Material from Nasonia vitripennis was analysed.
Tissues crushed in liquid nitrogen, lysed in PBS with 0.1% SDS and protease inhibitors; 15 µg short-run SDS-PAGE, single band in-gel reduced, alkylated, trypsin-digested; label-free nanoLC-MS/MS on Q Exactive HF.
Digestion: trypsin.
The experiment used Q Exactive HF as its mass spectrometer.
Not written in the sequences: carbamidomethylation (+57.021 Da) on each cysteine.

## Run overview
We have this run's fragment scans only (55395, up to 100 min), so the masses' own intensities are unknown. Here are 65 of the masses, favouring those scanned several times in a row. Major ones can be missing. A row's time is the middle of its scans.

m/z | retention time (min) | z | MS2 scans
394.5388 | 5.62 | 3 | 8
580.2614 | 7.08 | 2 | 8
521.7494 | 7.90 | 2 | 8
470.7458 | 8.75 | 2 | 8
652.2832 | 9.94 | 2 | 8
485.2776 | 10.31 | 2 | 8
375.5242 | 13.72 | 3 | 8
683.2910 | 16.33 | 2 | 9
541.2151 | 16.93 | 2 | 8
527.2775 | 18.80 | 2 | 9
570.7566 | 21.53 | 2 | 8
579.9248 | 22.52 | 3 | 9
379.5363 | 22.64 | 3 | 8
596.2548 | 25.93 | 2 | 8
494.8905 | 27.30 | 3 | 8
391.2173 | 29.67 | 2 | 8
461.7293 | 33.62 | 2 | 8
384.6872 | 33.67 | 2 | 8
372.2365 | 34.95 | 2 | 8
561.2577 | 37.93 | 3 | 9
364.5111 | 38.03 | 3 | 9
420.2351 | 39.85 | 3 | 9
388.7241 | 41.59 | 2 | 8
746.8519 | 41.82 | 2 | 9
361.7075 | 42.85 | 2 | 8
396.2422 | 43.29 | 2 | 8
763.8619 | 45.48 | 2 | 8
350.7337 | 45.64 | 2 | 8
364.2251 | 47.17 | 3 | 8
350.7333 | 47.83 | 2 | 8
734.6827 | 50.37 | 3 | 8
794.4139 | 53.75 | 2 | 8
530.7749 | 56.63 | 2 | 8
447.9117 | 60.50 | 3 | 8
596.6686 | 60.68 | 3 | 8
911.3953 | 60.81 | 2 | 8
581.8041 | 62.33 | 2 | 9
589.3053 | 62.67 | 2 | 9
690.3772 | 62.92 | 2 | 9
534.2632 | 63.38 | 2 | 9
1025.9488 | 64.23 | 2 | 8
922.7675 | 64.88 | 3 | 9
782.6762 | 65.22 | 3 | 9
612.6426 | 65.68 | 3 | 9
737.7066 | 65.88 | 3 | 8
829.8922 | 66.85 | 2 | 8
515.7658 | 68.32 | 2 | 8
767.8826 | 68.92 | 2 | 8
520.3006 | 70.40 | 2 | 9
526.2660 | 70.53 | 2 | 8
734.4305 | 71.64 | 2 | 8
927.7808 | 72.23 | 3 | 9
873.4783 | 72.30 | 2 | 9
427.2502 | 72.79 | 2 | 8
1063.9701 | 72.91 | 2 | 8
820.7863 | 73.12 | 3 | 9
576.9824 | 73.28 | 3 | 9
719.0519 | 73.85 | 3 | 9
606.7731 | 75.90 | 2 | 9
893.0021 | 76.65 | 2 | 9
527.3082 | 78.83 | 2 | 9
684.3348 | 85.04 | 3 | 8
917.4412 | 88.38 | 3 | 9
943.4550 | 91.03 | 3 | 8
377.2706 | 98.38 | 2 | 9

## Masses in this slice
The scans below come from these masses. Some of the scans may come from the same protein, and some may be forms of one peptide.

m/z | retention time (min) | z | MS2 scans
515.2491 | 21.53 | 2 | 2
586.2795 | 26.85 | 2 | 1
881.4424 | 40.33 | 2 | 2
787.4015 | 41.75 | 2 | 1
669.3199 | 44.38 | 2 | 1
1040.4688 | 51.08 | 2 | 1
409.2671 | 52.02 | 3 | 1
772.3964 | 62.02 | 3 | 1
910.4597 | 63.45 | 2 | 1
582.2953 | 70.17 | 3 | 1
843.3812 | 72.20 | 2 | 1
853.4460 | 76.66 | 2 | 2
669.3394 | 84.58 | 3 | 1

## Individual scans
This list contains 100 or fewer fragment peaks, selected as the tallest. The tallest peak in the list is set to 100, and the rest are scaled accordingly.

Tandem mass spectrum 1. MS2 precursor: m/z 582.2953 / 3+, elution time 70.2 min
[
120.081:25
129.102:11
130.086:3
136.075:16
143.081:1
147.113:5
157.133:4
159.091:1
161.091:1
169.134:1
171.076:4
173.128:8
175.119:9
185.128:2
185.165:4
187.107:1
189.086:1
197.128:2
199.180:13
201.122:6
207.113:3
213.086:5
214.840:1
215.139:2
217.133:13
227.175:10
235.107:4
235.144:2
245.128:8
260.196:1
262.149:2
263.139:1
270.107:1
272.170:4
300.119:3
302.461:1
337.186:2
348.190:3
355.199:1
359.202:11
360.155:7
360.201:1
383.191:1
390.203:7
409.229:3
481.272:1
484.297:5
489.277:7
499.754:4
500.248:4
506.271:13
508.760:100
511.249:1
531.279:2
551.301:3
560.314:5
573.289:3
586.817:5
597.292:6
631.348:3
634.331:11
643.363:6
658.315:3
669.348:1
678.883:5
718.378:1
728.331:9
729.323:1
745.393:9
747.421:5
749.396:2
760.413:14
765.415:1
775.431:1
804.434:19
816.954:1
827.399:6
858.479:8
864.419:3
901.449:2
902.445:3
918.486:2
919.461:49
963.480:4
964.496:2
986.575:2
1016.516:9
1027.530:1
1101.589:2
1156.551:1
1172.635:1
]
Putative peptide: none found

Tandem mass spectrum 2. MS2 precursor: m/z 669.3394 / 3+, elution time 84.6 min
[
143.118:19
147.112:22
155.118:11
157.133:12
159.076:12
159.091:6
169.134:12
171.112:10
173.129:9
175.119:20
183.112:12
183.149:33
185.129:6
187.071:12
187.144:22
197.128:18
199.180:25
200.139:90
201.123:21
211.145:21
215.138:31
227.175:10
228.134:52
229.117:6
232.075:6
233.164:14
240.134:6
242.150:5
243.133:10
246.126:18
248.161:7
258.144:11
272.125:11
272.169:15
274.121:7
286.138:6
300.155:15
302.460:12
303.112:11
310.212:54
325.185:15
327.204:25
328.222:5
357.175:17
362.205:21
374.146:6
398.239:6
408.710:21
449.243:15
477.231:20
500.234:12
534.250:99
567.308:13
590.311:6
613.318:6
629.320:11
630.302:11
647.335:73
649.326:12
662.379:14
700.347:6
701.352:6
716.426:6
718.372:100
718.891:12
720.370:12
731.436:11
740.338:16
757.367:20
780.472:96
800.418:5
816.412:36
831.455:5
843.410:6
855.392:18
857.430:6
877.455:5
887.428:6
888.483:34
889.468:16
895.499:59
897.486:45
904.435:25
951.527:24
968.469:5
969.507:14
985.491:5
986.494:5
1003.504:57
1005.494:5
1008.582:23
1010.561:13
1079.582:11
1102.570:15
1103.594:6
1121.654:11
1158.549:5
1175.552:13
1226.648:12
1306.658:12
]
Putative peptide: NIVACAAGFVDGLALGDNTK (0.99)
Source protein: Glycerol-3-phosphate dehydrogenase [NAD(+)] (A0A7M7H7T6)
Fragment assignments:
718.372  y(7)
534.250  y(5)
200.139  a(2)
647.335  y(6)
1003.504  b(10)
228.134  b(2)
888.483  y(9)
327.204  b(3)
904.435  b(9)
147.112  y(1)
362.205  y(3)
757.367  b(8)
477.231  y(4)
357.175  int(DGLA)
740.338  b(8)-17
1102.570  y(11)
1175.552  b(12)
1306.658  y(13)
629.320  b(6)
272.125  int(VDG)
630.302  y(6)-17
303.112  int(ACA)
248.161  y(2)
701.352  y(7)-17
700.347  b(7)
286.138  int(DGL)
398.239  b(4)
374.146  int(ACAA)
242.150  int(GLA)
986.494  b(10)-17
831.455  y(8)
985.491  b(10)-18
Apparently also in the isolation window: LTLIDPANLLPR (2+, m/z 668.40): y(1) 175.119, b(2) 215.138, y(2) 272.169, b(3) 328.222, y(7) 780.472, y(8) 895.499, y(9) 1008.582

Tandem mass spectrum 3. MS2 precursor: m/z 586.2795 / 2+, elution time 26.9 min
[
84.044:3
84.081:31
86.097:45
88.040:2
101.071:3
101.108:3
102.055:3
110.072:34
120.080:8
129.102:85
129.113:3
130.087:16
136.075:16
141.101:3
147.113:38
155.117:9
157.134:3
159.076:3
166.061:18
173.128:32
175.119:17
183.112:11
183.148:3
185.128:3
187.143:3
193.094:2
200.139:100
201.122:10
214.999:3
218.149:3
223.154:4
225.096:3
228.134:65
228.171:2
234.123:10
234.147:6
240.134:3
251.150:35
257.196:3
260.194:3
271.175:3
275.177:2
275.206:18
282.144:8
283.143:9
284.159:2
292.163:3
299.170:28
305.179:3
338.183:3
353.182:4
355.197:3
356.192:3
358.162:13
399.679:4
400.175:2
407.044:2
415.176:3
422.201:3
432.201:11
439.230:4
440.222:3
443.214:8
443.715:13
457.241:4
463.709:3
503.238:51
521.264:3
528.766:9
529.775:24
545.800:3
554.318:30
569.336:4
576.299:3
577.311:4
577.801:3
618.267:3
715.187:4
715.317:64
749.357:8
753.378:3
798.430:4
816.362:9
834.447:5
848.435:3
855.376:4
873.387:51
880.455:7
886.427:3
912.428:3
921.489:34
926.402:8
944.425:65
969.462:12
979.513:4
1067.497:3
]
Putative peptide: NLAGTPDAPCR (0.99)
Source protein: Transmembrane 9 superfamily member (100120759, A0A7M7GEB5)
Fragment assignments:
200.139  a(2)
228.134  b(2)
944.425  y(9)
715.317  y(6)
873.387  y(8)
503.238  y(4)
86.097  L/I immonium
299.170  b(3)
175.119  y(1)
358.162  y(6)^2
432.201  y(3)
816.362  y(7)
282.144  b(3)-17
855.376  y(8)-18
457.241  b(5)
439.230  b(5)-18
399.679  y(7)-18^2
129.113  R immonium
356.192  b(4)
338.183  b(4)-18
159.076  int(GT)
618.267  y(5)
415.176  y(3)-17
157.134  int(LA-28)
271.175  a(3)
185.128  int(LA)
463.709  y(9)-18^2
400.175  y(7)-17^2
88.040  D immonium

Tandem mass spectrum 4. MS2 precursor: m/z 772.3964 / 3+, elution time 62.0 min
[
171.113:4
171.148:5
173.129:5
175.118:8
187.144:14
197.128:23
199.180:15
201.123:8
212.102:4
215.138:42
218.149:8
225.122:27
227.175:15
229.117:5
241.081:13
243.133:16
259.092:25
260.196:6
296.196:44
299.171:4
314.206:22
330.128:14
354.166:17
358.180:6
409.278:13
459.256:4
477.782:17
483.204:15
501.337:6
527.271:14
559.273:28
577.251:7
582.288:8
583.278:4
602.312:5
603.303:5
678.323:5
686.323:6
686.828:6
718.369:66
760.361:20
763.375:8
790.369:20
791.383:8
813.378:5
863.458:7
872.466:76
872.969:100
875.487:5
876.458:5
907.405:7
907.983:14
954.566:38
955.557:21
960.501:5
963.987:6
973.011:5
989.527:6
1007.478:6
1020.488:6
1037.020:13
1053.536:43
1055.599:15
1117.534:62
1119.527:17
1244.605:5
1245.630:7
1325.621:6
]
Putative peptide: ELEEAPPDHELTPEQVQILK (0.90)
Source protein: Uncharacterized protein (100124228, A0A7M7GDQ3)
Fragment assignments:
872.969  y(15)^2 M+1
872.466  y(15)^2
215.138  a(2)
954.566  y(8)
225.122  b(2)-18
354.166  b(3)-18
477.782  y(8)^2
243.133  b(2)
483.204  b(4)-18
1055.599  y(9)
187.144  y(3)^2
907.983  y(16)^2
330.128  int(EEA)
1037.020  y(18)^2
582.288  int(PEQVQ)
863.458  y(15)-18^2
260.196  y(2)
963.987  y(17)-17^2
501.337  y(4)

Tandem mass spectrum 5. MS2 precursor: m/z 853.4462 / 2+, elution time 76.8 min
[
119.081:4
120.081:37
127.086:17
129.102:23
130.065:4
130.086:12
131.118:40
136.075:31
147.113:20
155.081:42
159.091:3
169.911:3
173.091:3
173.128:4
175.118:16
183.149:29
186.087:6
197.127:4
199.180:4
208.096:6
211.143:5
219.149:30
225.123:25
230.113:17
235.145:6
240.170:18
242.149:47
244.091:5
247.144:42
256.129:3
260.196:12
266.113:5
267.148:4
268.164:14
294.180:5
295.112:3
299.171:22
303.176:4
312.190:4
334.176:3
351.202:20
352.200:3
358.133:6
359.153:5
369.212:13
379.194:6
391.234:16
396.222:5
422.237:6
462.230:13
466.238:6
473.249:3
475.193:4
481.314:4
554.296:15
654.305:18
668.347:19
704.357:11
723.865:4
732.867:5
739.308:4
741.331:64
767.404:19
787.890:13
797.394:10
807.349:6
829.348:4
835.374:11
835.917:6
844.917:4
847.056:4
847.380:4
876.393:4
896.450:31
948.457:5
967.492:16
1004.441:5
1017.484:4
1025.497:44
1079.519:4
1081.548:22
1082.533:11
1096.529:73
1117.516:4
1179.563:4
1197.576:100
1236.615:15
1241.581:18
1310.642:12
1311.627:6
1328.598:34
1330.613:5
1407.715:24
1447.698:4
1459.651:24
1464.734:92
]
Putative peptide: LQGPITAEEVNYMLK (0.99)
Source protein: Glycerol-3-phosphate dehydrogenase [NAD(+)] (A0A7M7H7T6)
Fragment assignments:
1197.576  y(10)
1464.734  y(13)
1096.529  y(9)
242.149  b(2)
1025.497  y(8)
155.081  int(GP)
136.075  Y immonium
896.450  y(7)
183.149  int(PI-28)
225.123  b(2)-17
1407.715  y(12)
129.102  y(1)-18
299.171  b(3)
147.113  y(1)
767.404  y(6)
668.347  y(5)
127.086  int(GP-28)
391.234  y(3)
554.296  y(4)
268.164  int(GPI)
787.890  y(14)-18^2
369.212  int(GPIT)
1310.642  y(11)
130.086  y(1)-17
260.196  y(2)
704.357  y(12)^2
379.194  b(4)-17
186.087  int(QG)
211.143  int(PI)
294.180  int(PIT-18)
396.222  b(4)
732.867  y(13)^2
723.865  y(13)-18^2
844.917  p-17^2
1179.563  y(10)-18
1447.698  y(13)-17
1079.519  y(9)-17
312.190  int(PIT)
295.112  int(YM)
173.091  int(TA)
Apparently also in the isolation window: VFMSCNLISGMYQR (2+, m/z 853.40): y(1) 175.118, b(2) 247.144, y(2) 303.176, y(3) 466.238, y(5) 654.305, y(6) 741.331, y(8) 967.492, y(9) 1081.548, y(11) 1328.598, y(12) 1459.651

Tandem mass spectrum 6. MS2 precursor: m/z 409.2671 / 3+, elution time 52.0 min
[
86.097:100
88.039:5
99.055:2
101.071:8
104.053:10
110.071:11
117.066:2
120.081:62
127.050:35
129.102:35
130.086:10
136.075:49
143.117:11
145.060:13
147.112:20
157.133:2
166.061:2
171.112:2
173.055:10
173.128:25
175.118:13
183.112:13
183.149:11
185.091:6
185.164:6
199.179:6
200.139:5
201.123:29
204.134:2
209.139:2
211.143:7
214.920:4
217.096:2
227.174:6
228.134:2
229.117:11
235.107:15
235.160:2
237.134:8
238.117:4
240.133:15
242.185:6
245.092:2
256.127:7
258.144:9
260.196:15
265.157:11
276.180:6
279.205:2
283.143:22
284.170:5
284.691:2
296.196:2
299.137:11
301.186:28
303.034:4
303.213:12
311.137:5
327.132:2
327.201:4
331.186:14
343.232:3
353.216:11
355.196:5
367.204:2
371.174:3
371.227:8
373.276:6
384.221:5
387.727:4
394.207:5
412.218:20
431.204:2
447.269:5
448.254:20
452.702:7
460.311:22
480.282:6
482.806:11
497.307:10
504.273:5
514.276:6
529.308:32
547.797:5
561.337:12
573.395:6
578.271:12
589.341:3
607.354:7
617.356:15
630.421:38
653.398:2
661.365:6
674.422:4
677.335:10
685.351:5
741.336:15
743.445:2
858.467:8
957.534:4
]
Putative peptide: IKPSAVGLSLIK (0.99)
Source protein: Glycerol-3-phosphate dehydrogenase [NAD(+)] (A0A7M7H7T6)
Fragment assignments:
86.097  L/I immonium
630.421  y(6)
129.102  y(1)-18
460.311  y(4)
412.218  int(PSAVG)
147.112  y(1)
260.196  y(2)
240.133  int(SAV-18)
497.307  b(5)
130.086  y(1)-17
258.144  int(SAV)
371.227  int(GLSL)
256.127  int(PSA)
573.395  y(5)
242.185  b(2)
480.282  b(5)-17
373.276  y(3)
384.221  int(KPSA)
355.196  int(PSAV)
327.201  b(7)^2
238.117  int(PSA-18)
653.398  b(7)
228.134  int(AVG)

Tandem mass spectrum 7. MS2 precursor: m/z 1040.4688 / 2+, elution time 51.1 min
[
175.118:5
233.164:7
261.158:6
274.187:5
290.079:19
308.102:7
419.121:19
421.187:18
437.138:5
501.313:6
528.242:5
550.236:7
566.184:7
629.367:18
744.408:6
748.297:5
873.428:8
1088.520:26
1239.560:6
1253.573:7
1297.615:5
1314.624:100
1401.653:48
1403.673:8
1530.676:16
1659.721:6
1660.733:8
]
Putative peptide: IFCEESPESQEDQNLVR (0.99)
Source protein: SH3 domain-containing protein (100120903, A0A7M7IZ24)
Fragment assignments:
1314.624  y(11)
1401.653  y(12)
1088.520  y(9)
419.121  int(CEE)
290.079  int(CE)
629.367  y(5)
421.187  b(3)
1530.676  y(13)
873.428  y(7)
1660.733  y(14) M+1
233.164  a(2)
566.184  int(FCEE)
308.102  int(FC)
550.236  b(4)
261.158  b(2)
744.408  y(6)
1659.721  y(14)
501.313  y(4)
1297.615  y(11)-17
274.187  y(2)
748.297  b(6)-18
175.118  y(1)

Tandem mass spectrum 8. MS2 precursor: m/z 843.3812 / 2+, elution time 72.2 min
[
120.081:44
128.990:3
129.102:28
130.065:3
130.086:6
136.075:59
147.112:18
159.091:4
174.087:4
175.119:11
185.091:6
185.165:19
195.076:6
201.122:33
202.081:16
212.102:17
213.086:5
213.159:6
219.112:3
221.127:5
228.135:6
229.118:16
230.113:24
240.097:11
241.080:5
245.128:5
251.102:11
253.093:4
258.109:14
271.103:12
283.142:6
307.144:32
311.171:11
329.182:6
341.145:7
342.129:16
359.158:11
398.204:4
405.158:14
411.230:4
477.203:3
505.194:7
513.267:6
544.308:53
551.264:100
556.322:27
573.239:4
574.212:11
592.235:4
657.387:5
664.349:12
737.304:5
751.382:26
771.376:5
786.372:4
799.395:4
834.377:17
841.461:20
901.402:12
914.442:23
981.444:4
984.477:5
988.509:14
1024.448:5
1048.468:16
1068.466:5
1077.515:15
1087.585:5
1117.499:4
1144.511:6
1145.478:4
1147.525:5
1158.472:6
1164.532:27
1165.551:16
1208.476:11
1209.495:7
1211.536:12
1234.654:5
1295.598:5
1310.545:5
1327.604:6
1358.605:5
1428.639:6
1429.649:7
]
Putative peptide: QETYSYYSLPFCK (0.99)
Source protein: Transmembrane 9 superfamily member (100120759, A0A7M7GEB5)
Fragment assignments:
551.264  y(4)
136.075  Y immonium
120.081  F immonium
201.122  int(SL)
307.144  y(2)
129.102  y(1)-18
1164.532  y(9)
751.382  y(6)
230.113  a(2)
914.442  y(7)
147.112  y(1)
834.377  p-18^2
342.129  b(3)-17
1077.515  y(8)
258.109  b(2)
405.158  int(PFC)
664.349  y(5)
240.097  b(2)-18
359.158  b(3)
251.102  int(YS)
1429.649  y(11) M+1
505.194  b(4)-17
341.145  b(3)-18
130.086  y(1)-17
1327.604  y(10)
1428.639  y(11)
245.128  int(PF)
241.080  b(2)-17
1147.525  y(9)-17
1117.499  b(9)-18

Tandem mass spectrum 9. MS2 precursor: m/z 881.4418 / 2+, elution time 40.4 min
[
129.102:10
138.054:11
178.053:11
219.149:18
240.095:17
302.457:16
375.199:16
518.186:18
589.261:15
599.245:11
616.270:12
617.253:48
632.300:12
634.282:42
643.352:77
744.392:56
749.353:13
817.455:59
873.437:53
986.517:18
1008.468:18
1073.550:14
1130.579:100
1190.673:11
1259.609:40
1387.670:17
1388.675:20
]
Putative peptide: FVQQEGSLETPAGTAAR (0.99)
Source protein: Ig-like domain-containing protein (A0A7M7Q7C7)
Fragment assignments:
1130.579  y(12)
643.352  y(7)
744.392  y(8)
873.437  y(9)
1259.609  y(13)
1388.675  y(14) M+1
219.149  a(2)
986.517  y(10)
1387.670  y(14)
375.199  b(3)
1073.550  y(11)
749.353  y(15)-18^2
632.300  b(5)

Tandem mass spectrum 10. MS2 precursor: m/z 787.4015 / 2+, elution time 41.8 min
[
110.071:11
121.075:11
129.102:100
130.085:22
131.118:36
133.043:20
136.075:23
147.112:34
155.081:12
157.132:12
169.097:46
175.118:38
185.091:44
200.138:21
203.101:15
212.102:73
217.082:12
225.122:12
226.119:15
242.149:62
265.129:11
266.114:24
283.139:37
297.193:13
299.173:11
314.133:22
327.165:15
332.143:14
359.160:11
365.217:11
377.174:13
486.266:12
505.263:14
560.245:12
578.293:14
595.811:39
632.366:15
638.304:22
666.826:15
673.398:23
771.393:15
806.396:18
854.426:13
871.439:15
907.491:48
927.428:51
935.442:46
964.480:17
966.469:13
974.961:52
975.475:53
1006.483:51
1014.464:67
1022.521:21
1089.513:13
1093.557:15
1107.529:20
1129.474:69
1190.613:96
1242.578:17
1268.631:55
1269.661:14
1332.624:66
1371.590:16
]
Putative peptide: LQGPATAEEVNGM(ox)LK (0.99)
Source protein: Glycerol-3-phosphate dehydrogenase [NAD(+)] (A0A7M7H7T6)
Fragment assignments:
129.102  y(1)-18
1332.624  y(13)
242.149  b(2)
1006.483  y(9)
935.442  y(8)
283.139  int(QGP)
147.112  y(1)
638.304  y(12)^2
130.085  y(1)-17
1107.529  y(10)
806.396  y(7)
666.826  y(13)^2
327.165  int(GPAT)
226.119  int(GPA)
578.293  y(5)
1089.513  y(10)-18
225.122  b(2)-17
299.173  b(3)
Apparently also in the isolation window: TTELDSGTYTCVAR (2+, m/z 787.36): y(1) 175.118, b(2) 203.101, b(3) 332.143, y(8) 927.428, y(9) 1014.464, y(11) 1242.578

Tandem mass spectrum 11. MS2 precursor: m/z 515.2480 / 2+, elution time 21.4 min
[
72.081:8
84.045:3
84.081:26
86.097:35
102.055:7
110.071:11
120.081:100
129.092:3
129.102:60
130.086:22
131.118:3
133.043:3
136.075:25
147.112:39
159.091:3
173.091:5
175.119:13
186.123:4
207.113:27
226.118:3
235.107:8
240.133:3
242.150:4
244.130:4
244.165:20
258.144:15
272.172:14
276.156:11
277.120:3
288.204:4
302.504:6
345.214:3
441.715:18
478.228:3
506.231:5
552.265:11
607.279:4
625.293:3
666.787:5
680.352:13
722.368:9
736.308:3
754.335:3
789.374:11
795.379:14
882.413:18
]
Putative peptide: FSDKFEEK (0.99)
Source protein: Glycerol-3-phosphate dehydrogenase [NAD(+)] (A0A7M7H7T6)
Fragment assignments:
120.081  F immonium
129.102  y(1)-18
147.112  y(1)
207.113  a(2)
84.081  K-17 immonium
130.086  y(1)-17
882.413  y(7)
441.715  y(7)^2
258.144  y(2)-18
795.379  y(6)
680.352  y(5)
552.265  y(4)
276.156  y(2)
235.107  b(2)
102.055  E immonium
607.279  b(5)-18
244.130  int(DK)
478.228  b(4)
277.120  int(FE)
625.293  b(5)
754.335  b(6)
84.045  E-18 immonium

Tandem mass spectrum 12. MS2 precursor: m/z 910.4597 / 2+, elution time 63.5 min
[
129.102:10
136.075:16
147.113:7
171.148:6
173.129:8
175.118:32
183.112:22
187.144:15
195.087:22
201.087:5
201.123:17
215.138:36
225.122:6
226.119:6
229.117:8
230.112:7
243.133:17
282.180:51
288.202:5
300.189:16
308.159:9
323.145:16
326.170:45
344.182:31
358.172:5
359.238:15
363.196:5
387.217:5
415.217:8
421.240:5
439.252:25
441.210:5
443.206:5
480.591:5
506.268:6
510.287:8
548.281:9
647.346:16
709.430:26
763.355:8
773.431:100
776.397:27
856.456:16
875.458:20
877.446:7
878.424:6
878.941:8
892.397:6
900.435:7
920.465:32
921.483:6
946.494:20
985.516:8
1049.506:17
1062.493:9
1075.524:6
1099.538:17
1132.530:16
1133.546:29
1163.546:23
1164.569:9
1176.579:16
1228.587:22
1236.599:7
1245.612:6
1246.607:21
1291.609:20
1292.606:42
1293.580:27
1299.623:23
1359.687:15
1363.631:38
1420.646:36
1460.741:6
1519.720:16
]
Putative peptide: VTVVEDTEAVEVCGALK selected as M+1 (0.99)
Source protein: Glycerol-3-phosphate dehydrogenase [NAD(+)] (A0A7M7H7T6)
Fragment assignments:
282.180  b(3)-18
1292.606  y(12) M+1
1420.646  y(13)
776.397  y(7)
183.112  b(2)-18
946.494  y(9)
1291.609  y(12)
875.458  y(8)
201.123  b(2)
1176.579  y(11)
300.189  b(3)
1519.720  y(14)
647.346  y(6)
129.102  y(1)-18
548.281  y(5)
173.129  a(2)
510.287  b(5)-18
147.113  y(1)
1075.524  y(10)
443.206  int(VVED)

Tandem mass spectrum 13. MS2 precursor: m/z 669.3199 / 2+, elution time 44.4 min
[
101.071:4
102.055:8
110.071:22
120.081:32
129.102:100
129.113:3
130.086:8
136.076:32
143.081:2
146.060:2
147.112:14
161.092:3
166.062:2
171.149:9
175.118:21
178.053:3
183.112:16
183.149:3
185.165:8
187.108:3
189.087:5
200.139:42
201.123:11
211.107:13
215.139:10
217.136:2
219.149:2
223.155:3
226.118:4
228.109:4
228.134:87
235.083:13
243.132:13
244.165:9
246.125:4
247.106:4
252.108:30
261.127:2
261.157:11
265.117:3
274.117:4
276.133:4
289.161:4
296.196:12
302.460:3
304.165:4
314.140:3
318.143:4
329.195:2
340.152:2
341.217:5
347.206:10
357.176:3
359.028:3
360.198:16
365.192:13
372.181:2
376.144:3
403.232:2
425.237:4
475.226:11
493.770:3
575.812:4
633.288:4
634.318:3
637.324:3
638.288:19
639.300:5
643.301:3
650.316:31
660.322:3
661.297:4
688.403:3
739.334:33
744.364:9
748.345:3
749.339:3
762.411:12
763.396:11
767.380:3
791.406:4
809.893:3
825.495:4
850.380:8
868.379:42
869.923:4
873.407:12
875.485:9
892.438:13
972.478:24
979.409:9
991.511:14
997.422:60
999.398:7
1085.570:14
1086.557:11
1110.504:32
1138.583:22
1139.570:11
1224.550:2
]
Putative peptide: LNIEETYDANR (0.99)
Source protein: SH3 domain-containing protein (100120903, A0A7M7IZ24)
Fragment assignments:
228.134  b(2)
997.422  y(8)
868.379  y(7)
200.139  a(2)
739.334  y(6)
136.076  Y immonium
1110.504  y(9)
175.118  y(1)
638.288  y(5)
360.198  y(3)
211.107  b(2)-17
475.226  y(4)
979.409  y(8)-18
102.055  E immonium
341.217  b(3)
289.161  y(2)
357.176  int(NIE)
129.113  R immonium
1224.550  y(10)
Apparently also in the isolation window: AKFVELPYENK (2+, m/z 669.36): y(1) 147.112, y(2) 261.157, b(3) 347.206, y(5) 650.316, b(6) 688.403, y(6) 763.396, y(7) 892.438, y(8) 991.511

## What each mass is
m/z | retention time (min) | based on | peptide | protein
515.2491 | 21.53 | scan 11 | FSDKFEEK | Glycerol-3-phosphate dehydrogenase [NAD(+)] (A0A7M7H7T6)
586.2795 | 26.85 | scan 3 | NLAGTPDAPCR | Transmembrane 9 superfamily member (A0A7M7GEB5)
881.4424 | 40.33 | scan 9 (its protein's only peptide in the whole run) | FVQQEGSLETPAGTAAR | Ig-like domain-containing protein (A0A7M7Q7C7) (rests on one peptide)
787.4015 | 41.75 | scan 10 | LQGPATAEEVNGM(ox)LK | Glycerol-3-phosphate dehydrogenase [NAD(+)] (A0A7M7H7T6)
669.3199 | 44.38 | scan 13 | LNIEETYDANR | SH3 domain-containing protein (A0A7M7IZ24)
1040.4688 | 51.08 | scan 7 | IFCEESPESQEDQNLVR | SH3 domain-containing protein (A0A7M7IZ24)
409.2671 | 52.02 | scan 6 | IKPSAVGLSLIK | Glycerol-3-phosphate dehydrogenase [NAD(+)] (A0A7M7H7T6)
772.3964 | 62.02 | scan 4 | ELEEAPPDHELTPEQVQILK | Uncharacterized protein (A0A7M7GDQ3)
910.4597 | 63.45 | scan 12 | VTVVEDTEAVEVCGALK selected as M+1 | Glycerol-3-phosphate dehydrogenase [NAD(+)] (A0A7M7H7T6)
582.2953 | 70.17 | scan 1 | not assigned | -
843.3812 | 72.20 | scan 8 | QETYSYYSLPFCK | Transmembrane 9 superfamily member (A0A7M7GEB5)
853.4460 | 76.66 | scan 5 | LQGPITAEEVNYMLK | Glycerol-3-phosphate dehydrogenase [NAD(+)] (A0A7M7H7T6)
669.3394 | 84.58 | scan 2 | NIVACAAGFVDGLALGDNTK | Glycerol-3-phosphate dehydrogenase [NAD(+)] (A0A7M7H7T6)

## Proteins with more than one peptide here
- Scans 2, 5, 6, 10, 11 and 12: 6 peptides of Glycerol-3-phosphate dehydrogenase [NAD(+)] (A0A7M7H7T6). These scans cover residues 298-312, 365-372, 446-457, 526-562 and 634-648 of its 689 residues.
- Scans 3 and 8: 2 peptides of Transmembrane 9 superfamily member (100120759, A0A7M7GEB5). These scans cover residues 49-61 and 418-428 of its 588 residues.
- Scans 7 and 13: 2 peptides of SH3 domain-containing protein (100120903, A0A7M7IZ24). These scans cover residues 295-305 and 612-628 of its 640 residues.